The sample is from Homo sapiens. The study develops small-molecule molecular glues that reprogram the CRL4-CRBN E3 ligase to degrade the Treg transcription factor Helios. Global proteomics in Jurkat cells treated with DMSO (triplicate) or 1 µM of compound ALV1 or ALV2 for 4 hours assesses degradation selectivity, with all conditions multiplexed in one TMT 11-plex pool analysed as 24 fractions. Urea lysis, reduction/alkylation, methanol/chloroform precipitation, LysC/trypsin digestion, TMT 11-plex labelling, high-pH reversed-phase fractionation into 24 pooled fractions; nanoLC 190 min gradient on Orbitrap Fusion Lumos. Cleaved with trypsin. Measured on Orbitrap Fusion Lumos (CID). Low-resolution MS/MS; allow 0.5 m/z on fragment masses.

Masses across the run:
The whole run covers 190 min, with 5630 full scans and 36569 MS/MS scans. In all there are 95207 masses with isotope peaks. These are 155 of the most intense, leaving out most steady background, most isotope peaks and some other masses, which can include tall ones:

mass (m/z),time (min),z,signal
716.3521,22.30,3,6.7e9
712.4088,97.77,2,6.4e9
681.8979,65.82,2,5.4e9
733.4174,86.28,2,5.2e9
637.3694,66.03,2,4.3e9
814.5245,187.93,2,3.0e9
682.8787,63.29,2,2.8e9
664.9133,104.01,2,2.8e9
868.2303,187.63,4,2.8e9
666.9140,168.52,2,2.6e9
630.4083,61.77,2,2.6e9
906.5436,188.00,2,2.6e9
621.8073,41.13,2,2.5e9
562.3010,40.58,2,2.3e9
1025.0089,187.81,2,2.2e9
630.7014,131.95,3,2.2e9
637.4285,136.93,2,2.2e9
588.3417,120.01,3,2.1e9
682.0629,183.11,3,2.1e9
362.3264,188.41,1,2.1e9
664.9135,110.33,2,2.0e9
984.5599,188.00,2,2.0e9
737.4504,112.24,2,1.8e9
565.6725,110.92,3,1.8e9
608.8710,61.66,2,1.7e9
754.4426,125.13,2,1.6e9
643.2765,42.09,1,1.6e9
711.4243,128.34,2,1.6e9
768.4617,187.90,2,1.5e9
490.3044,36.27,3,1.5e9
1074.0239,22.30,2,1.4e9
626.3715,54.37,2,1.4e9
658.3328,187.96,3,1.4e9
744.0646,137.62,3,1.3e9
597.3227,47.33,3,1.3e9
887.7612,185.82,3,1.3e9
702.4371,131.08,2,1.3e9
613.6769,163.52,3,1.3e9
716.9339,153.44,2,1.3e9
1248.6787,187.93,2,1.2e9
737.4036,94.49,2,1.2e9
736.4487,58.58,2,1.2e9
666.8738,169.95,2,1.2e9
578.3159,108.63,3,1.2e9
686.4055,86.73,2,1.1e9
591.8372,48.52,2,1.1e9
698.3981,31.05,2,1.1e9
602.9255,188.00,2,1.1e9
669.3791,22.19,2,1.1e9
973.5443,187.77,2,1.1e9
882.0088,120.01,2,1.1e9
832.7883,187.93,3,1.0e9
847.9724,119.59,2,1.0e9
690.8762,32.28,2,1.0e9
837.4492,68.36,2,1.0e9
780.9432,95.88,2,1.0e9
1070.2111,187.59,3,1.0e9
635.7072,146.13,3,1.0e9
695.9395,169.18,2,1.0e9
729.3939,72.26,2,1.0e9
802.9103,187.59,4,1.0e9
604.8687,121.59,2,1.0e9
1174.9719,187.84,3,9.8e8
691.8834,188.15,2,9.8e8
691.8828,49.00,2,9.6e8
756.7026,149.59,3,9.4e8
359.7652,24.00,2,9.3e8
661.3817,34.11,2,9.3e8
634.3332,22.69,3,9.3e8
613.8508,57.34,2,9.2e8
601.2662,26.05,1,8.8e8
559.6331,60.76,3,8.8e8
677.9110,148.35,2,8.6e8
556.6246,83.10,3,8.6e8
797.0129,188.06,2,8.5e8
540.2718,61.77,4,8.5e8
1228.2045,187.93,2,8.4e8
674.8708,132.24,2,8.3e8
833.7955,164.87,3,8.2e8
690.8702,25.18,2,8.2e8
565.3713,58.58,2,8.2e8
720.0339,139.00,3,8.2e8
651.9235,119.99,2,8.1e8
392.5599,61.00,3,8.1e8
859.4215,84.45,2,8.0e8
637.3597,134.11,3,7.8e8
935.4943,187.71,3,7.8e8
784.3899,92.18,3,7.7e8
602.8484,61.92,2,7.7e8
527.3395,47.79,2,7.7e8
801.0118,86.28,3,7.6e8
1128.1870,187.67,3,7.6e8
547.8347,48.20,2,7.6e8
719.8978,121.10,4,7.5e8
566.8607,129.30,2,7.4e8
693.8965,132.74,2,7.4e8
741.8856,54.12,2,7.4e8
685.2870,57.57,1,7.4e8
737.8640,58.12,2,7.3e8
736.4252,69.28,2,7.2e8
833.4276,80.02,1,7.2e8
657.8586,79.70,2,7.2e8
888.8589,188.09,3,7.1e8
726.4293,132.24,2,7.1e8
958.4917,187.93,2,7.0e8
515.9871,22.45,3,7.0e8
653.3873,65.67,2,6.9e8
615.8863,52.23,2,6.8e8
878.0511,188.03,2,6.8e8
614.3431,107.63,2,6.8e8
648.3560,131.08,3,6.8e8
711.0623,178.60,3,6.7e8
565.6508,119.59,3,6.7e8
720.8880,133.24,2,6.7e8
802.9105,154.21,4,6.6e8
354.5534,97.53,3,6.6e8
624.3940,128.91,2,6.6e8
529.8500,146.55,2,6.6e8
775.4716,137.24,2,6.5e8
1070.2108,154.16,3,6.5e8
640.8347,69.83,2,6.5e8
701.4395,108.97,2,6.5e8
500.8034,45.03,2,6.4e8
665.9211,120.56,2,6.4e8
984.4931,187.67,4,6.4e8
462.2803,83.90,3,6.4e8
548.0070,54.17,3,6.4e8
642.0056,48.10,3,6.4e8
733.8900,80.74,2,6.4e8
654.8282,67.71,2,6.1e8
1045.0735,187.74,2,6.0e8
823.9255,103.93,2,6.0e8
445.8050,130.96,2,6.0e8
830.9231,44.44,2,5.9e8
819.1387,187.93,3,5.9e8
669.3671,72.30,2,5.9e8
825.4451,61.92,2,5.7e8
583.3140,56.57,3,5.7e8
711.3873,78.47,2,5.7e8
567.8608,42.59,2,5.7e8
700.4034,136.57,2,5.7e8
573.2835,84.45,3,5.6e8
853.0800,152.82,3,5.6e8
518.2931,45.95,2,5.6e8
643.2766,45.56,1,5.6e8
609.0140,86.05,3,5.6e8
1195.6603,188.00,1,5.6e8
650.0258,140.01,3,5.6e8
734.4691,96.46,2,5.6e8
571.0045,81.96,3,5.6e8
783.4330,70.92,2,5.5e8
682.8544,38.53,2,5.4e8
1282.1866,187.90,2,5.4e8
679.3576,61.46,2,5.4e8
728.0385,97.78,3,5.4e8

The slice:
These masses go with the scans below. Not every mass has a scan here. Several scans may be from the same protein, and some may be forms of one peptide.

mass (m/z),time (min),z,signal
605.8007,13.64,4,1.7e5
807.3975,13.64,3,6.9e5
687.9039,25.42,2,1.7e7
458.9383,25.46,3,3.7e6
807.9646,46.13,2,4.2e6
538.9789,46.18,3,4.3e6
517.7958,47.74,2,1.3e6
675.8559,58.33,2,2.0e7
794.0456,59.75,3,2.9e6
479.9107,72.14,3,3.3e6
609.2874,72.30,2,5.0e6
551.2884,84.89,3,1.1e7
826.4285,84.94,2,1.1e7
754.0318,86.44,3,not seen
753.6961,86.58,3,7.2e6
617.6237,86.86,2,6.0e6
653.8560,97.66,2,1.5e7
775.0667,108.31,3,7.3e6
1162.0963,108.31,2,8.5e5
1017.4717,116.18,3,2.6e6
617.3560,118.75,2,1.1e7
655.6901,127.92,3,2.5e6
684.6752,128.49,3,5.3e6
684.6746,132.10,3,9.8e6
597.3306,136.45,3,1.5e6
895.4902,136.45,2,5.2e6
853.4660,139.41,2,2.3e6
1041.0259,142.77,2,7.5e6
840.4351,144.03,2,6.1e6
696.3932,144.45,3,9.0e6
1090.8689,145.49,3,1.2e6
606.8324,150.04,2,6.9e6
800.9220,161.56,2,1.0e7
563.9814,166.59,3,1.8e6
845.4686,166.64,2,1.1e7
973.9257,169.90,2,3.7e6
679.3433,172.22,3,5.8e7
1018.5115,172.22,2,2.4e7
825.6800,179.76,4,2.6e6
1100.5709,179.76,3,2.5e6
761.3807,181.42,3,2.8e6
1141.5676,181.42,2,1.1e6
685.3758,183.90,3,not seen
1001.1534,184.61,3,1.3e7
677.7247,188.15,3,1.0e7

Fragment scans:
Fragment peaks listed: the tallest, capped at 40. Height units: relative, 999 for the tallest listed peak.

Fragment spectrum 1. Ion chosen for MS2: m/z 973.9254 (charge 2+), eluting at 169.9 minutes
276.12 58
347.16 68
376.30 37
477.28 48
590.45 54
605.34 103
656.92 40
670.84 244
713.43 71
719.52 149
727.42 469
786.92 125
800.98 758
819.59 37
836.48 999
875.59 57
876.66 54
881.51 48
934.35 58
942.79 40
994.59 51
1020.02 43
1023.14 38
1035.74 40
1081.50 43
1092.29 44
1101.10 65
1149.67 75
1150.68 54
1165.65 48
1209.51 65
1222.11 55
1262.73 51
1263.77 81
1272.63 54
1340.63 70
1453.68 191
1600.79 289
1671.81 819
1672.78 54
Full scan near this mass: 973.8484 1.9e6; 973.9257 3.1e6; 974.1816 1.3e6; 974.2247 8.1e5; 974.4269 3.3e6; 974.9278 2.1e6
Peak identities: 276.12 y2; 347.16 y3; 934.35 b5; 1081.50 b6; 1209.51 b7; 605.34 b7^2+; 1340.63 b8; 670.84 b8^2+; 1453.68 b9; 727.42 b9^2+; 1600.79 b10; 800.98 b10^2+; 1671.81 b11; 836.48 b11^2+; 477.28 y4-17; 1672.78 b11 isotope
Candidates, best first:
* [TMT6plex]-YC[Carbamidomethyl]EHDFQMLFAPC[Carbamidomethyl] (confidence 99%)
Protein: LIM and senescent cell antigen-like-containing domain protein 1 (LIMS1, P48059) (or a close relative)

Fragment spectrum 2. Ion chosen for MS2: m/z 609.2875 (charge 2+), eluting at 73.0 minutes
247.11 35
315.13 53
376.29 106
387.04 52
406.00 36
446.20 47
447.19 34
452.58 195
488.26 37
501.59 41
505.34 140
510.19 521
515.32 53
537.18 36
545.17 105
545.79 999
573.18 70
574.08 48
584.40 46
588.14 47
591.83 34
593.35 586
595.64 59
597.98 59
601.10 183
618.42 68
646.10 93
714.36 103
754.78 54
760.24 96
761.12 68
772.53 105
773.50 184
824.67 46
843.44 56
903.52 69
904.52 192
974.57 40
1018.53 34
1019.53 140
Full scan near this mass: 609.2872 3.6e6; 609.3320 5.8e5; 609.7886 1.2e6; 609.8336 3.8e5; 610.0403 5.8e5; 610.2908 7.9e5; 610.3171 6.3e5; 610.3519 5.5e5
Peak identities: 824.67 y5-18; 376.29 y1 or b3; 505.34 y2 or b4
Candidates, best first:
* [Acetyl]-MDSEAHEK[TMT6plex] (confidence 90%)
Protein: Mitochondrial nicotinamide adenine dinucleotide transporter SLC25A51 (SLC25A51, Q9H1U9)

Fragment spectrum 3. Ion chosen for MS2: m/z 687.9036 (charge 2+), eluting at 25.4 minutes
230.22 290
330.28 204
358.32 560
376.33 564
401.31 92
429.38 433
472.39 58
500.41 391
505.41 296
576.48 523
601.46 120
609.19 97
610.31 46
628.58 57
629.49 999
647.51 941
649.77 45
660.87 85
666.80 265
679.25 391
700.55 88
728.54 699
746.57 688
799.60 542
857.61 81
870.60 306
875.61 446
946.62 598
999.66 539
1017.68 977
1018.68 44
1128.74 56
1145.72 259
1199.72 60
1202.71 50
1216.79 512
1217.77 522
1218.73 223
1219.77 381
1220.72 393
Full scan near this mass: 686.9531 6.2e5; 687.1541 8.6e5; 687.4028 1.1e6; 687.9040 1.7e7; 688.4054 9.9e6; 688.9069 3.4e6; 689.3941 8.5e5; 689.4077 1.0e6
Peak identities: 376.33 y1; 505.41 y2; 576.48 y3; 647.51 y4; 746.57 y5; 875.61 y6; 946.62 y7; 1017.68 y8; 358.32 b1; 429.38 b2; 500.41 b3; 629.49 b4; 728.54 b5; 799.60 b6; 870.60 b7; 999.66 b8; 857.61 y6-18; 330.28 a1; 401.31 a2; 472.39 a3; 601.46 a4; 700.55 a5; 679.25 parent-18^2+; 1018.68 y8 isotope
Candidates, best first:
* [TMT6plex]-QAAEVAAEK[TMT6plex] (confidence 99%)
Protein: Pre-mRNA-splicing factor RBM22 (RBM22, Q9NW64)

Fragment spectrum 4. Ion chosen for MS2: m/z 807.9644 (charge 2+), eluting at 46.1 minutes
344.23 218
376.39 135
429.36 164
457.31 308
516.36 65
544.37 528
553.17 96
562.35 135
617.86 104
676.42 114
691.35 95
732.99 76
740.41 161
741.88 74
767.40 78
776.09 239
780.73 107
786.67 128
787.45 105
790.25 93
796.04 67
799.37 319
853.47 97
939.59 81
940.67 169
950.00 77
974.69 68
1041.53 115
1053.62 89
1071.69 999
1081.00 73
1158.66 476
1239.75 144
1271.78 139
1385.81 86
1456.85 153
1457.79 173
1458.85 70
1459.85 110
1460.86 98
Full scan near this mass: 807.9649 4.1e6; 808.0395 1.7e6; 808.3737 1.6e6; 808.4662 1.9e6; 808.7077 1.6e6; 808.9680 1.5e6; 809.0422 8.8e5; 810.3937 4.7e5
Peak identities: 376.39 y1; 562.35 y3; 676.42 y4; 974.69 y7; 1071.69 y8; 1158.66 y9; 1271.78 y10; 344.23 b1; 457.31 b2; 544.37 b3; 939.59 b7; 1053.62 b8; 1239.75 b10; 429.36 a2; 516.36 a3; 799.37 parent-18^2+
Candidates, best first:
* [TMT6plex]-NISPGLQNGEK[TMT6plex] (confidence 99%)
Protein: 1-phosphatidylinositol 3-phosphate 5-kinase (PIKFYVE, Q9Y2I7)

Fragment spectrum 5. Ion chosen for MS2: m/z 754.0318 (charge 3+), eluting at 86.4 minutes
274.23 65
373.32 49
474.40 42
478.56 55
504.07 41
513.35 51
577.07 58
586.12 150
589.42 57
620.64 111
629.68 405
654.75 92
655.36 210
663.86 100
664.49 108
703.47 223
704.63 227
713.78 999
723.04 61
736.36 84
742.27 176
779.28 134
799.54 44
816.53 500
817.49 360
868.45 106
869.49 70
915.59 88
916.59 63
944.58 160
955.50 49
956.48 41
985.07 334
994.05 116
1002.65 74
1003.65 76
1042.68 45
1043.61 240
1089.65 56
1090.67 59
Peak identities: 274.23 y2; 373.32 y3; 474.40 y4; 589.42 y5; 703.47 y6; 816.53 y7; 915.59 y8; 1002.65 y9; 1089.65 y10; 868.45 b5; 955.50 b6; 629.68 b9^2+; 779.28 b12^2+; 799.54 y7-17; 663.86 b10-18^2+; 869.49 b5 isotope; 916.59 y8 isotope
Candidates, best first:
* [TMT6plex]-SC[Carbamidomethyl]DFESSQSSVINDTVVR selected as M+1 (confidence 80%)
* [TMT6plex]-SC[Carbamidomethyl]DFESSQ[Deamidated]SSVINDTVVR (confidence 15%)
Either deamidation, or the instrument picked a heavier isotope.
Protein: Centrosome-associated protein 350 (CEP350, Q5VT06)

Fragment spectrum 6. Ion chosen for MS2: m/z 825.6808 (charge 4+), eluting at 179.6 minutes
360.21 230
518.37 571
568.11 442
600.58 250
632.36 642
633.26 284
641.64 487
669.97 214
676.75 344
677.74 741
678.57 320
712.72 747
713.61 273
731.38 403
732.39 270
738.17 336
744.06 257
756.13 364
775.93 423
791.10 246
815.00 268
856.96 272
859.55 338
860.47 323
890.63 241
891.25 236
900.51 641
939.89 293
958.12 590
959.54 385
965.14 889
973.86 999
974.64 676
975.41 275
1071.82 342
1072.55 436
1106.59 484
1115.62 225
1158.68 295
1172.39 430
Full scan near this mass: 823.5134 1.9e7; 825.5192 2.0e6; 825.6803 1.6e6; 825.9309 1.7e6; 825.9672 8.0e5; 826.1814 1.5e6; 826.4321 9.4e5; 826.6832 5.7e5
Peak identities: 360.21 y3; 518.37 y5; 632.36 y6; 731.38 y7; 859.55 y8; 1158.68 y11; 641.64 b10^2+; 712.72 b12^2+; 756.13 b13^2+; 973.86 b17^2+; 891.25 b16-18^2+; 568.11 b9^2+ or a3; 1071.82 b19^2+ or y10; 633.26 y6 isotope
Candidates, best first:
* [TMT6plex]-NDHSLAPAVFAASSNSFPVSIVQVNSAGQR (confidence 90%)
Protein: Citron Rho-interacting kinase (CIT, O14578)

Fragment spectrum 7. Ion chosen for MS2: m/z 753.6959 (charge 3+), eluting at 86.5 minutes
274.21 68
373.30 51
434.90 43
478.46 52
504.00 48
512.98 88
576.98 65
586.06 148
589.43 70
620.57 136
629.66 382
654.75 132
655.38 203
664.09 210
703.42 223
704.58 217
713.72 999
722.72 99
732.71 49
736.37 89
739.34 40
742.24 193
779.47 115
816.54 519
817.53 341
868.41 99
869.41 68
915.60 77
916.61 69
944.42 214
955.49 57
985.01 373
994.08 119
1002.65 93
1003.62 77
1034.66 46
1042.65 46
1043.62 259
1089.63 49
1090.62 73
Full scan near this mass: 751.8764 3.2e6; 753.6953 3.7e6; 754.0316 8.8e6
Peak identities: 274.21 y2; 373.30 y3; 589.43 y5; 703.42 y6; 816.54 y7; 915.60 y8; 1002.65 y9; 1089.63 y10; 739.34 b4; 868.41 b5; 955.49 b6; 586.06 b8^2+; 629.66 b9^2+; 722.72 b11^2+; 620.57 b9-18^2+; 664.09 b10-18^2+; 713.72 b11-18^2+; 817.53 y7 isotope; 869.41 b5 isotope
Candidates, best first:
* [TMT6plex]-SC[Carbamidomethyl]DFESSQSSVINDTVVR (confidence 99%)
Protein: Centrosome-associated protein 350 (CEP350, Q5VT06)

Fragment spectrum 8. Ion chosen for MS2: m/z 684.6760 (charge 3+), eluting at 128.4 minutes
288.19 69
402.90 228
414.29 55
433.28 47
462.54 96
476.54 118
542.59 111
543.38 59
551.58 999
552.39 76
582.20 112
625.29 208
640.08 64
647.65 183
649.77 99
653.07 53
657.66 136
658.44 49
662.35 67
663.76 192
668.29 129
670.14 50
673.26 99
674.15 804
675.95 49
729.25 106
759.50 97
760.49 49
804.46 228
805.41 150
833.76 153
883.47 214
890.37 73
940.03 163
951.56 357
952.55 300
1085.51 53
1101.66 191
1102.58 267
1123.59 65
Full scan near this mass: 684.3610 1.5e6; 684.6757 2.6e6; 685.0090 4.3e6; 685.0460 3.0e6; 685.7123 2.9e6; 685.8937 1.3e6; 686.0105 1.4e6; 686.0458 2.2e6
Peak identities: 288.19 y2; 759.50 y6; 1101.66 y9; 551.58 y9^2+; 625.29 y10^2+; 414.29 b2; 804.46 b5; 402.90 b5^2+; 951.56 b6; 476.54 b6^2+; 582.20 b8^2+; 647.65 b9^2+; 833.76 b12^2+; 542.59 b3 or y9-18^2+; 760.49 y6 isotope; 805.41 b5 isotope
Candidates, best first:
* [TMT6plex]-AIQDM[Oxidation]FPNMDQEVIR (confidence 99%)
Protein: Toll-interacting protein (TOLLIP, Q9H0E2)

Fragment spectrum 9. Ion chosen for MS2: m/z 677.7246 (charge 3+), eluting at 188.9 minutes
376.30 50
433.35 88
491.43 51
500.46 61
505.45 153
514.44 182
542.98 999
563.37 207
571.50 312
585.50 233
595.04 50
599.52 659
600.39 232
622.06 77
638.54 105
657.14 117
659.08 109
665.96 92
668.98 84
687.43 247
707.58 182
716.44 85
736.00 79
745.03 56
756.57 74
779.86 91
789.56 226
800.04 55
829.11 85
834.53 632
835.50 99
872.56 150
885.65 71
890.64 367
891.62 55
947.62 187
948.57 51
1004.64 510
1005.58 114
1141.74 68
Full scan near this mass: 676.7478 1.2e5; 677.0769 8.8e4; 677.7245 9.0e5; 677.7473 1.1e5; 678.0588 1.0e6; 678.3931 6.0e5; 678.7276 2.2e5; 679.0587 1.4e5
Peak identities: 600.39 y6; 687.43 y7; 834.53 y8; 947.62 y9; 1004.64 y10; 1141.74 y11; 571.50 y11^2+; 622.06 y12^2+; 563.37 b3; 789.56 b5; 890.64 b6; 542.98 b8^2+; 599.52 b9^2+; 716.44 b11^2+; 745.03 b12^2+; 829.11 b14^2+; 885.65 b15^2+; 872.56 b6-18; 707.58 b11-18^2+; 736.00 b12-18^2+; 514.44 b7^2+ or y15^3+; 835.50 y8 isotope; 891.62 b6 isotope; 948.57 y9 isotope; 1005.58 y10 isotope
Candidates, best first:
* [TMT6plex]-VYAILTHGIFSGPAISR (confidence 99%)
Protein: Ribose-phosphate pyrophosphokinase 1 (PRPS1, P60891) (or a close relative)

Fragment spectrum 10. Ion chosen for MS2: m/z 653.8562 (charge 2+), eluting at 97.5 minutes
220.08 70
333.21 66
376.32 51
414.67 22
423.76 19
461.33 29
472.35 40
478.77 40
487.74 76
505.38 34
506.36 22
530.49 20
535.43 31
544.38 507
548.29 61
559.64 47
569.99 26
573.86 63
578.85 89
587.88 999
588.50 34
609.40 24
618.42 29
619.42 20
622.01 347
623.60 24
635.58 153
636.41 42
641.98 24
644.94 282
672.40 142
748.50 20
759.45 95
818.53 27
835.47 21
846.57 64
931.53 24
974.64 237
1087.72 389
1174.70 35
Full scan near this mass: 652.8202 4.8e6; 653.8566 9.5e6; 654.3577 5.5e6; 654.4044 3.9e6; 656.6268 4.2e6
Peak identities: 220.08 y2; 333.21 y3; 461.33 y4; 548.29 y5; 635.58 y6; 748.50 y7; 835.47 y8; 472.35 b2; 672.40 b4; 759.45 b5; 846.57 b6; 974.64 b7; 1087.72 b8; 1174.70 b9; 618.42 y6-17; 644.94 parent-18^2+; 636.41 y6 isotope
Candidates, best first:
* [TMT6plex]-IESLSSQLSN (confidence 99%)
Protein: Lamin-B1 (LMNB1, P20700)

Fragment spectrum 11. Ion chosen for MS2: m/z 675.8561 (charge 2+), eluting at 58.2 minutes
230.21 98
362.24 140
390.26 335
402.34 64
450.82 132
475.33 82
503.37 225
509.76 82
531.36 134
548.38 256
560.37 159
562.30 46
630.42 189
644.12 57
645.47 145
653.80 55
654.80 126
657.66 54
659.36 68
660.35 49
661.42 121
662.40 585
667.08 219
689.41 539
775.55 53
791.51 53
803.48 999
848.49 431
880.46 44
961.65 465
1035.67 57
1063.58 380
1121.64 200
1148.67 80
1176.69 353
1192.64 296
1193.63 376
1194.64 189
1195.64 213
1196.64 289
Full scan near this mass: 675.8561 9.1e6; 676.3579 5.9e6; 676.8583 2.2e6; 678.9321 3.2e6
Peak identities: 548.38 y4; 662.40 y5; 791.51 y6; 848.49 y7; 961.65 y8; 390.26 b1; 503.37 b2; 560.37 b3; 689.41 b4; 803.48 b5; 1063.58 b7; 1176.69 b8; 531.36 y4-17; 645.47 y5-17; 362.24 a1; 475.33 a2; 661.42 a4; 775.55 a5; 1035.67 a7; 1148.67 a8; 667.08 parent-18^2+
Candidates, best first:
* [TMT6plex]-C[Carbamidomethyl]LGENPYIR (confidence 99%)
Protein: Pre-mRNA-splicing factor RBM22 (RBM22, Q9NW64)

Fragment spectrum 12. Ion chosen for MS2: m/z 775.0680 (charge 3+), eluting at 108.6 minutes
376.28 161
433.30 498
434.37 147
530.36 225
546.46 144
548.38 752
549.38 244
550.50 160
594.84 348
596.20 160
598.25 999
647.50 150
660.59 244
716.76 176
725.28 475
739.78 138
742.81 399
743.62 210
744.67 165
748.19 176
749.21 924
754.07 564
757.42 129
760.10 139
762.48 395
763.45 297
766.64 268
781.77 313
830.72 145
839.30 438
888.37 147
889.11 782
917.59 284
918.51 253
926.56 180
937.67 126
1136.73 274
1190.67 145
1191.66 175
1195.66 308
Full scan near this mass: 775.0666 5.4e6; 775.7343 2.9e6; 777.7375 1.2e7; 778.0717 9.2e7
Peak identities: 376.28 y1; 433.30 y2; 548.38 y3; 762.48 y5; 546.46 b4; 917.59 b8; 1190.67 b10; 596.20 b10^2+; 660.59 b11^2+; 725.28 b12^2+; 781.77 b13^2+; 888.37 b15^2+; 530.36 y3-18 or b9-18^2+; 647.50 y4 or b5; 839.30 y13^2+ or b14^2+; 434.37 y2 isotope; 549.38 y3 isotope
Candidates, best first:
* [TMT6plex]-SASATGNVC[Carbamidomethyl]IEEIDVDGK[TMT6plex] (confidence 90%)
Protein: Lamin-B1 (LMNB1, P20700)

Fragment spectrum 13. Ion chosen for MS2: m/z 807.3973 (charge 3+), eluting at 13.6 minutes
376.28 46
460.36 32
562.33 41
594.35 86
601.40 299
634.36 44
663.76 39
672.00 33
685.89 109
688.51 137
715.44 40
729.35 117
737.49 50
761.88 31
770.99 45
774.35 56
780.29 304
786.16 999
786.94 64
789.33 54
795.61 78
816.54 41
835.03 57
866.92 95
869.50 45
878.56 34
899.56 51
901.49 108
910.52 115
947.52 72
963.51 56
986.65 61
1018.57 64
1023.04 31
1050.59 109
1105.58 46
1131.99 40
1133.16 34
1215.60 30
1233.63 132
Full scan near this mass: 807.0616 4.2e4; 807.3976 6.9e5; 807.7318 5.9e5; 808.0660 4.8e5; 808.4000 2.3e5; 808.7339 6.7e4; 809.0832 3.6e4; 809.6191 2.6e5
Peak identities: 376.28 y1; 601.40 y3; 688.51 y4; 816.54 y5; 963.51 y6; 1050.59 y7; 594.35 y8^2+; 737.49 y11^2+; 460.36 b2; 634.36 b4; 947.52 b7; 1018.57 b8; 1105.58 b9; 1233.63 b10; 685.89 b11^2+; 729.35 b12^2+; 866.92 b14^2+; 910.52 b15^2+; 1023.04 b17^2+; 1215.60 b10-18; 901.49 b15-18^2+
Candidates, best first:
* [TMT6plex]-TESSPSEASQHSM[Oxidation]QSPQK[TMT6plex] (confidence 99%)
Protein: Sex comb on midleg-like protein 2 (SCML2, Q9UQR0)

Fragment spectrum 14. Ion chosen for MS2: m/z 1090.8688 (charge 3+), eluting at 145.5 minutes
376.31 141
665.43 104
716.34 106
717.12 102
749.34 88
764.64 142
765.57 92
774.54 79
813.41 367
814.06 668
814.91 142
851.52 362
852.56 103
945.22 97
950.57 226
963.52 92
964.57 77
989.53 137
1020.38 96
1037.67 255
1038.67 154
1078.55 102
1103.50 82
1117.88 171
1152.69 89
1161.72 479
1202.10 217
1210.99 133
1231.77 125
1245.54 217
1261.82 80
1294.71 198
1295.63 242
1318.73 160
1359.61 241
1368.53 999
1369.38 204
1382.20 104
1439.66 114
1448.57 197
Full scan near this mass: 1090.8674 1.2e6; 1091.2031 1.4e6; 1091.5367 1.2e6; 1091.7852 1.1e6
Peak identities: 376.31 y1; 665.43 y4; 764.64 y5; 851.52 y6; 950.57 y7; 1037.67 y8; 1231.77 y10; 1318.73 y11; 1261.82 y22^2+; 749.34 b4; 963.52 b6; 1078.55 b7; 1294.71 b9; 1117.88 b18^2+; 1448.57 b25^2+; 1210.99 b20^2+ or y21^2+; 852.56 y6 isotope; 1038.67 y8 isotope
Candidates, best first:
* [TMT6plex]-DFEQTLDTDSTLEDLSGHSVSVSSDK[TMT6plex] (confidence 99%)
Protein: Centrosome-associated protein 350 (CEP350, Q5VT06)

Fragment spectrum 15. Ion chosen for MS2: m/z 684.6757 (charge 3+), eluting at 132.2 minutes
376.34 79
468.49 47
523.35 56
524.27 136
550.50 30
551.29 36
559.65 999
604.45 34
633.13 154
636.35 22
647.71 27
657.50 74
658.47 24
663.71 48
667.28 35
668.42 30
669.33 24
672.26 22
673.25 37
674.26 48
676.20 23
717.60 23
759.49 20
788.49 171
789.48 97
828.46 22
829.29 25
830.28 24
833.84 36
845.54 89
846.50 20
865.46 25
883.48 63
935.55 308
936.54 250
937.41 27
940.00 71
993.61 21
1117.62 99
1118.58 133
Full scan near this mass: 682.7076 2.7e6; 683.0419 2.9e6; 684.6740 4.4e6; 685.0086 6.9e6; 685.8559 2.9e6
Peak identities: 759.49 y6; 1117.62 y9; 559.65 y9^2+; 633.13 y10^2+; 657.50 b4; 788.49 b5; 935.55 b6; 524.27 b3-18; 658.47 b4 isotope; 789.48 b5 isotope
Candidates, best first:
* [TMT6plex]-AIQDMFPNM[Oxidation]DQEVIR (confidence 90%)
Protein: Toll-interacting protein (TOLLIP, Q9H0E2)

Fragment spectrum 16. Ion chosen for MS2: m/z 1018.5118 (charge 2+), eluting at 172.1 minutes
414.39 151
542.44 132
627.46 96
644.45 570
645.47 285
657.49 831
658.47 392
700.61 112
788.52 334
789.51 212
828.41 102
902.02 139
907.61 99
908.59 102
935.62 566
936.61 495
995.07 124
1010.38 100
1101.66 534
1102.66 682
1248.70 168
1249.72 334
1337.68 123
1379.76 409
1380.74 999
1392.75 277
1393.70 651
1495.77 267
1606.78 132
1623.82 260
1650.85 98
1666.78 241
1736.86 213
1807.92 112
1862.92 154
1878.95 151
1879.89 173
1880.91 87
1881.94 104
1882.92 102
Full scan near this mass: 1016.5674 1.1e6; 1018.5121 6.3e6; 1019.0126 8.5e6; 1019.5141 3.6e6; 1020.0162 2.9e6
Against scan 15, this peptide measures about 16.00 Da lighter. Recurring here: scan 15's b4, b5 and b6. Moved by the same mass: scan 15's y9 to 1101.66.
Peak identities: 644.45 y5; 1101.66 y9; 1248.70 y10; 1379.76 y11; 414.39 b2; 542.44 b3; 657.49 b4; 788.52 b5; 935.62 b6; 1392.75 b10; 627.46 y5-17; 907.61 a6; 1249.72 a9; 1010.38 parent-17^2+; 645.47 y5 isotope; 658.47 b4 isotope; 789.51 b5 isotope
Candidates, best first:
* [TMT6plex]-AIQDMFPNMDQEVIR (confidence 90%)
Protein: Toll-interacting protein (TOLLIP, Q9H0E2)

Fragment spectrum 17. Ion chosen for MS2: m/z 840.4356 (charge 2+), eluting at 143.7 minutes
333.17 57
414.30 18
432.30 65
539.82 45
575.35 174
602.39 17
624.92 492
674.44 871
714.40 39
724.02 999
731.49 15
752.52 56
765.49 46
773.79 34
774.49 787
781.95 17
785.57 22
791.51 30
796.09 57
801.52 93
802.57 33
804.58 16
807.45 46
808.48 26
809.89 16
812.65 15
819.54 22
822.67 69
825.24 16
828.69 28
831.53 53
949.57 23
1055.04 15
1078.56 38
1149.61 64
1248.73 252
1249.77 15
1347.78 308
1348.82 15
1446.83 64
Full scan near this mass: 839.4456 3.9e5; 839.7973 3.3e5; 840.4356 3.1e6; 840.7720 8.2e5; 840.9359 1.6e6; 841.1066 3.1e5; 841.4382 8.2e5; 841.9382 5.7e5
Peak identities: 333.17 y3; 432.30 y4; 602.39 y6; 731.49 y7; 949.57 b6; 1078.56 b7; 1149.61 b8; 1248.73 b9; 1347.78 b10; 1446.83 b11; 414.30 y4-18; 714.40 y7-17; 785.57 b5-17; 774.49 a5; 831.53 parent-18^2+; 1249.77 b9 isotope; 1348.82 b10 isotope
Candidates, best first:
* [TMT6plex]-INNAC[Carbamidomethyl]FEAVVVTN (confidence 99%)
Protein: Ribose-phosphate pyrophosphokinase 1 (PRPS1, P60891)

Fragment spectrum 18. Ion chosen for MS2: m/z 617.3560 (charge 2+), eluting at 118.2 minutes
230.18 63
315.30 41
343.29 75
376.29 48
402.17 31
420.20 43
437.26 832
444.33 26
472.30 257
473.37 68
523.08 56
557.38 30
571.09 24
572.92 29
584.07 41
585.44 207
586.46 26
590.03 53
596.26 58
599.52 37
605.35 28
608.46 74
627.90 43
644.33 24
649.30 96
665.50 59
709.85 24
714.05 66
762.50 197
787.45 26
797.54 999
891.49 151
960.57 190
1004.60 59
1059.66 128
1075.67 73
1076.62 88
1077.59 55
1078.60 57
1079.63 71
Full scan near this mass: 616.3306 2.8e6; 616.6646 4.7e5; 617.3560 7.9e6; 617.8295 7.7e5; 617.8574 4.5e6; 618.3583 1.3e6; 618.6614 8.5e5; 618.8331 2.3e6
Peak identities: 437.26 y3; 649.30 y5; 762.50 y6; 891.49 y7; 343.29 b1; 472.30 b2; 585.44 b3; 797.54 b5; 960.57 b6; 1059.66 b7; 420.20 y3-17; 315.30 a1; 444.33 a2; 557.38 a3; 608.46 parent-18^2+; 473.37 b2 isotope; 586.46 b3 isotope
Candidates, best first:
* [TMT6plex]-LELPDYVR (confidence 99%)
Protein: FIGNL1-interacting regulator of recombination and mitosis (FIRRM, Q9NSG2)

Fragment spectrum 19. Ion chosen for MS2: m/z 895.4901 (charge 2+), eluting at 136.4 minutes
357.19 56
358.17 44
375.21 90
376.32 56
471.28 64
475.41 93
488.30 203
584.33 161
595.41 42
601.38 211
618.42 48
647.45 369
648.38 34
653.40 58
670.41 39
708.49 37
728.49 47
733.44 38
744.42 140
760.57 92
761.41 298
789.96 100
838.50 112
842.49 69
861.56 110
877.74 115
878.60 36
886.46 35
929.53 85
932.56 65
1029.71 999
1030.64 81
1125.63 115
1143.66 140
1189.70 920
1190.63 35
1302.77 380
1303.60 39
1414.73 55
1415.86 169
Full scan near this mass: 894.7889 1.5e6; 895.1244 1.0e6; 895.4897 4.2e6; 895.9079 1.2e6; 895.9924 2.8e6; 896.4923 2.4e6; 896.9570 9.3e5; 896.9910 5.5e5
Peak identities: 376.32 y1; 475.41 y2; 647.45 y4; 760.57 y5; 861.56 y6; 932.56 y7; 1029.71 y8; 1189.70 y9; 595.41 y9^2+; 1302.77 y10; 1415.86 y11; 708.49 y11^2+; 789.96 y12^2+; 838.50 y13^2+; 375.21 b3; 488.30 b4; 601.38 b5; 761.41 b6; 929.53 b8; 1143.66 b10; 1414.73 b13; 357.19 b3-18; 471.28 b4-17; 584.33 b5-17; 744.42 b6-17; 1125.63 b10-18; 733.44 a6; 886.46 parent-18^2+; 648.38 y4 isotope; 1190.63 y9 isotope; 1303.60 y10 isotope
Candidates, best first:
* NPYLIC[Carbamidomethyl]PATIGDVK[TMT6plex] (confidence 99%)
Protein: Sex comb on midleg-like protein 2 (SCML2, Q9UQR0)

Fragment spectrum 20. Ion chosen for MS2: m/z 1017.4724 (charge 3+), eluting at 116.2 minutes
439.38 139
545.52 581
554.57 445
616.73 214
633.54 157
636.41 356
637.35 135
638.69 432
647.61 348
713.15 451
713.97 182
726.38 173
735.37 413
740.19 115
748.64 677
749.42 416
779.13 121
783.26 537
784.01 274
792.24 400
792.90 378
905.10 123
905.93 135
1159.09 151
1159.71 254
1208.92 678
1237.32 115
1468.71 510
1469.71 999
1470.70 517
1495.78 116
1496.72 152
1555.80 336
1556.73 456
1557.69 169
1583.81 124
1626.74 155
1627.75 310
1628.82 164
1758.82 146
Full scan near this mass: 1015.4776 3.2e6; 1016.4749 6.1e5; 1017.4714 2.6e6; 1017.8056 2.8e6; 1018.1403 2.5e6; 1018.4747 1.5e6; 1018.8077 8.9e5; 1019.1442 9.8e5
Peak identities: 636.41 y6; 735.37 y7; 1468.71 y14; 1555.80 y15; 1626.74 y16; 1208.92 y22^2+; 439.38 b7^2+; 554.57 b9^2+; 647.61 b10^2+; 713.15 b11^2+; 1495.78 b12; 792.24 b13^2+; 905.10 b15^2+; 783.26 b13-18^2+; 748.64 b12^2+ or b6; 637.35 y6 isotope
Candidates, best first:
* [TMT6plex]-GGGPHLEETWMASPETDSGFVGSETSR (confidence 90%)
Protein: Microtubule organization protein AKNA (AKNA, Q7Z591)

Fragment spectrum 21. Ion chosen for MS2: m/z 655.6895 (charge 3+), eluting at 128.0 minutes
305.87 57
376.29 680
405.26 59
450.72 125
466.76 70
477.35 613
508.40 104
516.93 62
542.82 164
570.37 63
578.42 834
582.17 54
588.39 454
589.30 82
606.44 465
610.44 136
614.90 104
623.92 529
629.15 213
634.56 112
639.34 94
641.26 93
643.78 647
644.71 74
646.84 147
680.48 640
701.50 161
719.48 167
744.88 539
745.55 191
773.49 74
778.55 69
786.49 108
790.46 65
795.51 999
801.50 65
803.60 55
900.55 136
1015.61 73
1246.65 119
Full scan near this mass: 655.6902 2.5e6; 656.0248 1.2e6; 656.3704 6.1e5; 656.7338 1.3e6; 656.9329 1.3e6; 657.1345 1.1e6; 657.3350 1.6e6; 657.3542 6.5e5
Peak identities: 376.29 y1; 477.35 y2; 606.44 y3; 719.48 y4; 790.46 y5; 570.37 b3; 801.50 b5; 900.55 b6; 450.72 b6^2+; 1015.61 b7; 508.40 b7^2+; 588.39 b8^2+; 1246.65 b9; 623.92 b9^2+; 680.48 b10^2+; 744.88 b11^2+; 795.51 b12^2+; 701.50 y4-18; 466.76 y6-18^2+; 614.90 b9-18^2+; 786.49 b12-18^2+
Candidates, best first:
* [TMT6plex]-IVQAC[Carbamidomethyl]VDC[Carbamidomethyl]ALETK[TMT6plex] (confidence 99%)
Protein: Sex comb on midleg-like protein 2 (SCML2, Q9UQR0)

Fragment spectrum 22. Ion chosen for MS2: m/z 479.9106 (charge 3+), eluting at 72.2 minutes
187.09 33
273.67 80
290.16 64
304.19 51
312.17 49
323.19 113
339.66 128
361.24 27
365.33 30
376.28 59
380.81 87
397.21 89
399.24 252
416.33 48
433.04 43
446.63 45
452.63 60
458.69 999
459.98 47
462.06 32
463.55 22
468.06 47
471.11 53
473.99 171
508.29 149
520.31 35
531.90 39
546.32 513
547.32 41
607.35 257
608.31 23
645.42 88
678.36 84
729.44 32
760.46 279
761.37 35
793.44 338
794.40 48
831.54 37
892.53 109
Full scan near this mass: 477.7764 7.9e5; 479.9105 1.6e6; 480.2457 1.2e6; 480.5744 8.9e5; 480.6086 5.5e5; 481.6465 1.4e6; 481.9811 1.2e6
Peak identities: 312.17 y2; 399.24 y3; 546.32 y4; 273.67 y4^2+; 645.42 y5; 323.19 y5^2+; 760.46 y6; 380.81 y6^2+; 831.54 y7; 416.33 y7^2+; 361.24 b1; 508.29 b2; 607.35 b3; 678.36 b4; 339.66 b4^2+; 793.44 b5; 397.21 b5^2+; 892.53 b6; 520.31 b7^2+; 473.99 parent-18^3+; 547.32 y4 isotope; 608.31 b3 isotope; 761.37 y6 isotope; 794.40 b5 isotope
Candidates, best first:
* [TMT6plex]-MM[Oxidation]VADVFSHR (confidence 85%)
* [TMT6plex]-M[Oxidation]MVADVFSHR (confidence 15%)
Too few site-determining ions to place the modification firmly.
Protein: Ubiquitin carboxyl-terminal hydrolase 11 (USP11, P51784)

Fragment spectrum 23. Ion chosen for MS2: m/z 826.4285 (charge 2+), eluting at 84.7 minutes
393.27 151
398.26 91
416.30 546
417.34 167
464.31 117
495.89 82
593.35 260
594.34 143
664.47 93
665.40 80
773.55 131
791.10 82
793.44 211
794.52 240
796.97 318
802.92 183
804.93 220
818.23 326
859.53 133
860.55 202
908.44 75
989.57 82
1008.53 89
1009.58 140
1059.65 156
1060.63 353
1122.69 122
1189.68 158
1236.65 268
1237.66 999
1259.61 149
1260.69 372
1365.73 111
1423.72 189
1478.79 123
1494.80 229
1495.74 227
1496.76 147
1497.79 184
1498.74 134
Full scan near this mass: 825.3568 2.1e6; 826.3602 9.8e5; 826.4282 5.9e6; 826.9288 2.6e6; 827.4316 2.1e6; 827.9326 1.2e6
Peak identities: 416.30 y3; 859.53 y7; 1059.65 y9; 1259.61 y11; 393.27 b1; 464.31 b2; 593.35 b3; 664.47 b4; 793.44 b5; 1008.53 b7; 1236.65 b9; 398.26 y3-18; 417.34 y3 isotope
Candidates, best first:
* [TMT6plex]-YAEAENTIDQLR (confidence 99%)
Protein: Microtubule organization protein AKNA (AKNA, Q7Z591)

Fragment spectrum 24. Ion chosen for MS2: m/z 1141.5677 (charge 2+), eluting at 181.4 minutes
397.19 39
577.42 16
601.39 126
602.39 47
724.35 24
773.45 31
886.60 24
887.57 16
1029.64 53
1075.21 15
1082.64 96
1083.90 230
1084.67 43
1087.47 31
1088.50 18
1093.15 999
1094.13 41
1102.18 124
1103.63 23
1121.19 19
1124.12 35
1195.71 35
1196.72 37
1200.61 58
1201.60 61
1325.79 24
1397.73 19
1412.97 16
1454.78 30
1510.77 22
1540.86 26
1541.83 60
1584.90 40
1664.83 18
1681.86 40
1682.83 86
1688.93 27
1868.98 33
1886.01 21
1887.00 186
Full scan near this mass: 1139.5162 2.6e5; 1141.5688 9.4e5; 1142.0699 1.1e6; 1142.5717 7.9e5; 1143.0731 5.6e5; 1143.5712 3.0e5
Peak identities: 601.39 y5; 773.45 y7; 886.60 y8; 1082.64 y10; 1195.71 y11; 1540.86 y14; 1886.01 y17; 397.19 b1; 1087.47 b7; 1200.61 b8; 1681.86 b13; 1868.98 y17-17; 724.35 b4-18; 602.39 y5 isotope; 887.57 y8 isotope; 1088.50 b7 isotope
Candidates, best first:
* [TMT6plex]-S[Phospho]PTFSEELPVLGDGQQLR (confidence 90%)
Protein: Spindle and centriole-associated protein 1 (SPICE1, Q8N0Z3)

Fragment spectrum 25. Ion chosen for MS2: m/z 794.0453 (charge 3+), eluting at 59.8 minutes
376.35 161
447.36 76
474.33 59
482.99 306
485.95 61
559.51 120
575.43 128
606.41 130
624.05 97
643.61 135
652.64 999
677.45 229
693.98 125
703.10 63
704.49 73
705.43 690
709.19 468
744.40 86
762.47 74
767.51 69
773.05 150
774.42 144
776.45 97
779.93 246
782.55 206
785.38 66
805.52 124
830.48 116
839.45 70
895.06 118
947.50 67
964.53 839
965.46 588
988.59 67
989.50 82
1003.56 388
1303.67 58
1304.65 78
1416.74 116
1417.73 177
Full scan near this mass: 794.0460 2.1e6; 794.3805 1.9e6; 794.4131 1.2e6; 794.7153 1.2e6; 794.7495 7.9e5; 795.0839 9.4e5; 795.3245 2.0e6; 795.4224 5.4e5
Peak identities: 964.53 y9; 482.99 y9^2+; 830.48 b5; 988.59 b7; 1303.67 b10; 652.64 b10^2+; 1416.74 b11; 709.19 b11^2+; 447.36 y4-17; 947.50 y9-17; 643.61 b10-18^2+; 624.05 b9^2+ or y12-17^2+; 965.46 y9 isotope
Candidates, best first:
* [TMT6plex]-ATQWNSAEEGLPTNSTSDSR (confidence 90%)
Protein: 1-phosphatidylinositol 3-phosphate 5-kinase (PIKFYVE, Q9Y2I7)

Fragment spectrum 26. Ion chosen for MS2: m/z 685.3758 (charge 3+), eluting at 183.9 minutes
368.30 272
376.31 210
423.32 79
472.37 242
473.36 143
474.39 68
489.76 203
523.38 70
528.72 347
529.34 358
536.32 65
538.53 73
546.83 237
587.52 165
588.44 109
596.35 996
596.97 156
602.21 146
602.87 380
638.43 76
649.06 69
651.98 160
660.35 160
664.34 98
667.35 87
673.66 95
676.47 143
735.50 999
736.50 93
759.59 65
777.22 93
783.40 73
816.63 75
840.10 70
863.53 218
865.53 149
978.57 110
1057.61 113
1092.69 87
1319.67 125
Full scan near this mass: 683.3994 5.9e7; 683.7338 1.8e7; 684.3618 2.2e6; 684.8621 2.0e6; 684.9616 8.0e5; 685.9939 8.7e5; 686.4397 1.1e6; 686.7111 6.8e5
Peak identities: 376.31 y1; 523.38 y2; 638.43 y3; 735.50 y4; 368.30 y4^2+; 863.53 y5; 651.98 y9^2+; 865.53 b5; 978.57 b6; 489.76 b6^2+; 1092.69 b7; 546.83 b7^2+; 596.35 b8^2+; 1319.67 b9; 660.35 b9^2+; 587.52 b8-18^2+; 736.50 y4 isotope
Candidates, best first:
* [TMT6plex]-QFC[Carbamidomethyl]SLLNVQPDFK[TMT6plex] (confidence 99%)
Protein: Protein LTO1 homolog (LTO1, Q8WV07)

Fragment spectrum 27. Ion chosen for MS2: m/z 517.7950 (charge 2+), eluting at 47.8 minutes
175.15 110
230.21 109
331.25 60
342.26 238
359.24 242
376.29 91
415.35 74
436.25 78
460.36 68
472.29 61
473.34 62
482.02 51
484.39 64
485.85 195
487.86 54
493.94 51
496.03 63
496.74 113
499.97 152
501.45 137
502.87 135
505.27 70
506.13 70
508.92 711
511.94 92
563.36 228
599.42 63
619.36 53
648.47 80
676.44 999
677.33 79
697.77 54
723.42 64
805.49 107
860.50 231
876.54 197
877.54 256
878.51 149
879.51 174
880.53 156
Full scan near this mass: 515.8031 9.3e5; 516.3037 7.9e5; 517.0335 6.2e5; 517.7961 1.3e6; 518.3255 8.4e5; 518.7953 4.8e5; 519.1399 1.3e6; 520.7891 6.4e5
Peak identities: 175.15 y1; 359.24 y3; 472.29 y4; 619.36 y5; 563.36 b3; 676.44 b4; 860.50 b6; 342.26 y3-17; 648.47 a4; 508.92 parent-18^2+; 677.33 b4 isotope
Candidates, best first:
* [TMT6plex]-ADFLPSR (confidence 55%)
* [TMT6plex]-EGFLPSR (confidence 5%)
More than one sequence is compatible with the scan.

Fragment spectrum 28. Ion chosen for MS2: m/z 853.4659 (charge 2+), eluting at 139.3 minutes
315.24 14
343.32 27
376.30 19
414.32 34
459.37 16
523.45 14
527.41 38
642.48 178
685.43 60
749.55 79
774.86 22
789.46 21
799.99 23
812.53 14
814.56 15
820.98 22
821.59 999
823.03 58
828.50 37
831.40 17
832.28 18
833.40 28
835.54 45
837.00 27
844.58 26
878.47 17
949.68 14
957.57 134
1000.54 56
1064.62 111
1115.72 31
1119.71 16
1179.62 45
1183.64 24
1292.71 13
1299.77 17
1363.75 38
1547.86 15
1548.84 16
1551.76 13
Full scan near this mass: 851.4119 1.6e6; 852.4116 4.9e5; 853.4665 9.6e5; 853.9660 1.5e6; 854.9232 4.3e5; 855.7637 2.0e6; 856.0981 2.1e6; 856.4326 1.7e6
Peak identities: 376.30 y1; 523.45 y2; 749.55 y4; 1064.62 y6; 1179.62 y7; 1363.75 y9; 343.32 b1; 414.32 b2; 527.41 b3; 642.48 b4; 828.50 b5; 957.57 b6; 1183.64 b8; 844.58 parent-18^2+
Candidates, best first:
* [TMT6plex]-IAIDWEPEM[Oxidation]K[TMT6plex] (confidence 99%)
Protein: Ubiquitin carboxyl-terminal hydrolase 11 (USP11, P51784)

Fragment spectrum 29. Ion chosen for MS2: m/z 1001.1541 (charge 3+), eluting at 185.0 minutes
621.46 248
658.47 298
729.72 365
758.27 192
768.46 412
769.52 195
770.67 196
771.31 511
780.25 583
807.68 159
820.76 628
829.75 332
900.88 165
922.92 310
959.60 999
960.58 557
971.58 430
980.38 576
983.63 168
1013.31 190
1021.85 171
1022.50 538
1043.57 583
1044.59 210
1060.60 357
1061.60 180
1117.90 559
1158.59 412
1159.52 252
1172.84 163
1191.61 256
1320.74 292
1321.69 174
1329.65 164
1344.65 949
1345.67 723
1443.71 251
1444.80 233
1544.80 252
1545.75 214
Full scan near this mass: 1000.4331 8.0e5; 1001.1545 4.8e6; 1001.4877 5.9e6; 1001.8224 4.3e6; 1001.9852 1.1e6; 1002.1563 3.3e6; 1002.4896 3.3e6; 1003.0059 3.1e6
Peak identities: 621.46 y4; 768.46 y5; 1043.57 y7; 1158.59 y8; 1344.65 y9; 1443.71 y10; 1544.80 y11; 971.58 y14^2+; 1021.85 y15^2+; 1172.84 y17^2+; 658.47 b4; 959.60 b6; 1060.60 b7; 1320.74 b9; 729.72 b10^2+; 780.25 b11^2+; 829.75 b12^2+; 980.38 b14^2+; 1117.90 b16^2+; 922.92 y13^2+ or b13^2+; 769.52 y5 isotope; 960.58 b6 isotope; 1044.59 y7 isotope; 1061.60 b7 isotope; 1159.52 y8 isotope; 1321.69 b9 isotope; 1345.67 y9 isotope; 1444.80 y10 isotope; 1545.75 y11 isotope
Candidates, best first:
* [TMT6plex]-DTLVWDTPYHTVWDC[Carbamidomethyl]DFSTGK[TMT6plex] (confidence 99%)
Protein: Acetyl-coenzyme A synthetase 2-like, mitochondrial (ACSS1, Q9NUB1)

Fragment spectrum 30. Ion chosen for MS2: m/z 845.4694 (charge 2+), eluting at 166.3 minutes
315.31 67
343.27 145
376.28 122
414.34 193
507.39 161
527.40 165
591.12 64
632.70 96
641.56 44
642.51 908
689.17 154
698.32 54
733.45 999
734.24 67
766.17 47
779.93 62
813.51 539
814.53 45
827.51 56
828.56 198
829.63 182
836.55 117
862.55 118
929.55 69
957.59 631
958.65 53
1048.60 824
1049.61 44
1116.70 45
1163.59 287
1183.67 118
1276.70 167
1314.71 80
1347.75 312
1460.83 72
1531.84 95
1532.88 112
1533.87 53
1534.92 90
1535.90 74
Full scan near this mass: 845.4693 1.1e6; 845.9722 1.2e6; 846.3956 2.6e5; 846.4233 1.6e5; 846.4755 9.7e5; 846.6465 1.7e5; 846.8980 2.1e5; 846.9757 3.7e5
Against scan 28, the neutral mass is about 15.99 Da lighter. Recurring here: that scan's b1, b2, b3, b4, b5, b6, b8 and y1. Moved by the same mass: scan 28's y2 to 507.39, y4 to 733.45, y6 to 1048.60, y7 to 1163.59, y9 to 1347.75.
Peak identities: 376.28 y1; 507.39 y2; 733.45 y4; 862.55 y5; 1048.60 y6; 1163.59 y7; 1276.70 y8; 1347.75 y9; 343.27 b1; 414.34 b2; 527.40 b3; 642.51 b4; 828.56 b5; 957.59 b6; 1183.67 b8; 1314.71 b9; 315.31 a1; 929.55 a6; 836.55 parent-18^2+; 958.65 b6 isotope; 1049.61 y6 isotope
Candidates, best first:
* [TMT6plex]-IAIDWEPEMK[TMT6plex] (confidence 99%)
Protein: Ubiquitin carboxyl-terminal hydrolase 11 (USP11, P51784)

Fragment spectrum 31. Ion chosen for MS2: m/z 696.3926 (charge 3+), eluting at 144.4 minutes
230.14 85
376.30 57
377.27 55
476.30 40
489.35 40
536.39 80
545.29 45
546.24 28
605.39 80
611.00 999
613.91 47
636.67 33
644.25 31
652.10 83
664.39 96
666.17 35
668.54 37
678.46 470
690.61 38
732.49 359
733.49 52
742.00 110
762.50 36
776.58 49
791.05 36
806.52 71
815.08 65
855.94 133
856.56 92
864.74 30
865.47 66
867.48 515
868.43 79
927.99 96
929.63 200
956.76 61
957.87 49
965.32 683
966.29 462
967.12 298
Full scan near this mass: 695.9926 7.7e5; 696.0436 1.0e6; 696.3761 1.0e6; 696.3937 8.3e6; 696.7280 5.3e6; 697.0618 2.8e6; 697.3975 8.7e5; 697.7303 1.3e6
Peak identities: 376.30 y1; 536.39 y2; 732.49 y4; 545.29 y5^2+; 611.00 y6^2+; 668.54 y7^2+; 742.00 y8^2+; 806.52 y9^2+; 855.94 y10^2+; 476.30 b2; 605.39 b3; 867.48 b5; 678.46 b7^2+; 776.58 b9^2+; 733.49 y4 isotope; 868.43 b5 isotope
Candidates, best first:
* [TMT6plex]-FVEFDMK[TMT6plex]PVC[Carbamidomethyl]K[TMT6plex] (confidence 99%)
Protein: LIM and senescent cell antigen-like-containing domain protein 1 (LIMS1, P48059) (or a close relative)

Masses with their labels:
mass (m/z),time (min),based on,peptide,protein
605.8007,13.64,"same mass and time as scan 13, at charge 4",[TMT6plex]-TESSPSEASQHSM[Oxidation]QSPQK[TMT6plex],SCML2
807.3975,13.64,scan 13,[TMT6plex]-TESSPSEASQHSM[Oxidation]QSPQK[TMT6plex],SCML2
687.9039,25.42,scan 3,[TMT6plex]-QAAEVAAEK[TMT6plex],RBM22
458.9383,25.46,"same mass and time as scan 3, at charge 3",[TMT6plex]-QAAEVAAEK[TMT6plex],RBM22
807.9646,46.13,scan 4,[TMT6plex]-NISPGLQNGEK[TMT6plex],PIKFYVE
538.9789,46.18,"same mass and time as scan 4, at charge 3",[TMT6plex]-NISPGLQNGEK[TMT6plex],PIKFYVE
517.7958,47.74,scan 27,[TMT6plex]-ADFLPSR (uncertain),-
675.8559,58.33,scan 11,[TMT6plex]-C[Carbamidomethyl]LGENPYIR,RBM22
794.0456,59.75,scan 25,[TMT6plex]-ATQWNSAEEGLPTNSTSDSR,PIKFYVE
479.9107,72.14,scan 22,[TMT6plex]-MM[Oxidation]VADVFSHR (site uncertain),USP11
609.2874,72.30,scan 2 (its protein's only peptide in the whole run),[Acetyl]-MDSEAHEK[TMT6plex],SLC25A51 (rests on one peptide)
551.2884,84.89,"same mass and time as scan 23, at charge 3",[TMT6plex]-YAEAENTIDQLR,AKNA
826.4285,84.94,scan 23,[TMT6plex]-YAEAENTIDQLR,AKNA
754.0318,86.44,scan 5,[TMT6plex]-SC[Carbamidomethyl]DFESSQSSVINDTVVR selected as M+1 (uncertain),CEP350
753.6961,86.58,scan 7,[TMT6plex]-SC[Carbamidomethyl]DFESSQSSVINDTVVR,CEP350
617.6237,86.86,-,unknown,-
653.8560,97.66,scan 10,[TMT6plex]-IESLSSQLSN,LMNB1
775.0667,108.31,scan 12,[TMT6plex]-SASATGNVC[Carbamidomethyl]IEEIDVDGK[TMT6plex],LMNB1
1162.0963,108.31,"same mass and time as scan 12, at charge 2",[TMT6plex]-SASATGNVC[Carbamidomethyl]IEEIDVDGK[TMT6plex],LMNB1
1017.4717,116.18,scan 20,[TMT6plex]-GGGPHLEETWMASPETDSGFVGSETSR,AKNA
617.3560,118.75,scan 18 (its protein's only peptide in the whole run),[TMT6plex]-LELPDYVR,FIRRM (rests on one peptide)
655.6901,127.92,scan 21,[TMT6plex]-IVQAC[Carbamidomethyl]VDC[Carbamidomethyl]ALETK[TMT6plex],SCML2
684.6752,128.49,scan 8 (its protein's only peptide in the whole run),[TMT6plex]-AIQDM[Oxidation]FPNMDQEVIR,TOLLIP (rests on one peptide)
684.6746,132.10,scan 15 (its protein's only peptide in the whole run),[TMT6plex]-AIQDMFPNM[Oxidation]DQEVIR,TOLLIP (rests on one peptide)
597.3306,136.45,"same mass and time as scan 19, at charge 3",NPYLIC[Carbamidomethyl]PATIGDVK[TMT6plex],SCML2
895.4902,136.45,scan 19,NPYLIC[Carbamidomethyl]PATIGDVK[TMT6plex],SCML2
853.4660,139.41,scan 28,[TMT6plex]-IAIDWEPEM[Oxidation]K[TMT6plex],USP11
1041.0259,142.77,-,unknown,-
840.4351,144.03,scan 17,[TMT6plex]-INNAC[Carbamidomethyl]FEAVVVTN,PRPS1
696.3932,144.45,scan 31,[TMT6plex]-FVEFDMK[TMT6plex]PVC[Carbamidomethyl]K[TMT6plex],LIMS1 (or a close relative)
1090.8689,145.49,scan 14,[TMT6plex]-DFEQTLDTDSTLEDLSGHSVSVSSDK[TMT6plex],CEP350
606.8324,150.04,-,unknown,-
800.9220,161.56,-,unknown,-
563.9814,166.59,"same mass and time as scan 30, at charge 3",[TMT6plex]-IAIDWEPEMK[TMT6plex],USP11
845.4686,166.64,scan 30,[TMT6plex]-IAIDWEPEMK[TMT6plex],USP11
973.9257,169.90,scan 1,[TMT6plex]-YC[Carbamidomethyl]EHDFQMLFAPC[Carbamidomethyl],LIMS1 (or a close relative)
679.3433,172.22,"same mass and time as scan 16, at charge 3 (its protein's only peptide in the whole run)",[TMT6plex]-AIQDMFPNMDQEVIR,TOLLIP (rests on one peptide)
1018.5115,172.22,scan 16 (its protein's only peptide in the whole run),[TMT6plex]-AIQDMFPNMDQEVIR,TOLLIP (rests on one peptide)
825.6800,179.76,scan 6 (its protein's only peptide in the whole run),[TMT6plex]-NDHSLAPAVFAASSNSFPVSIVQVNSAGQR,CIT (rests on one peptide)
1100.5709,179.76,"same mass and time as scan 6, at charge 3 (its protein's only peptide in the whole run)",[TMT6plex]-NDHSLAPAVFAASSNSFPVSIVQVNSAGQR,CIT (rests on one peptide)
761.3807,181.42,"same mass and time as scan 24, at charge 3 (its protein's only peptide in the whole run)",[TMT6plex]-S[Phospho]PTFSEELPVLGDGQQLR,SPICE1 (rests on one peptide)
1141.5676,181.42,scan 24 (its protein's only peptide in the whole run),[TMT6plex]-S[Phospho]PTFSEELPVLGDGQQLR,SPICE1 (rests on one peptide)
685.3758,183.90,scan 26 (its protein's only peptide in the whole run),[TMT6plex]-QFC[Carbamidomethyl]SLLNVQPDFK[TMT6plex],LTO1 (rests on one peptide)
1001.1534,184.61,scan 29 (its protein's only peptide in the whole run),[TMT6plex]-DTLVWDTPYHTVWDC[Carbamidomethyl]DFSTGK[TMT6plex],ACSS1 (rests on one peptide)
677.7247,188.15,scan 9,[TMT6plex]-VYAILTHGIFSGPAISR,PRPS1 (or a close relative)

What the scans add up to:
- Scans 1 and 31: 2 peptides of LIM and senescent cell antigen-like-containing domain protein 1 (LIMS1, P48059). These scans cover residues 58-70 and 291-301 of its 325 residues. Each could also come from a close relative.
- Scans 3 and 11: 2 peptides of Pre-mRNA-splicing factor RBM22 (RBM22, Q9NW64). These scans cover residues 27-35 and 278-286 of its 420 residues.
- Scans 4 and 25: 2 peptides of 1-phosphatidylinositol 3-phosphate 5-kinase (PIKFYVE, Q9Y2I7). These scans cover residues 1547-1557 and 1690-1709 of its 2098 residues.
- Scans 5, 7 and 14: 2 peptides of Centrosome-associated protein 350 (CEP350, Q5VT06). These scans cover residues 178-195 and 1222-1247 of its 3117 residues.
- Scans 9 and 17: 2 peptides of Ribose-phosphate pyrophosphokinase 1 (PRPS1, P60891). These scans cover residues 244-273 of its 318 residues. 1 of the peptides could also come from a close relative.
- Scans 10 and 12: 2 peptides of Lamin-B1 (LMNB1, P20700). These scans cover residues 300-309 and 435-452 of its 586 residues.
- Scans 13, 19 and 21: 3 peptides of Sex comb on midleg-like protein 2 (SCML2, Q9UQR0). These scans cover residues 185-198, 253-270 and 395-407 of its 700 residues.
- Scans 20 and 23: 2 peptides of Microtubule organization protein AKNA (AKNA, Q7Z591). These scans cover residues 457-468 and 907-933 of its 1439 residues.
- Scans 22, 28 and 30: 2 peptides of Ubiquitin carboxyl-terminal hydrolase 11 (USP11, P51784). These scans cover residues 540-549 and 743-752 of its 963 residues.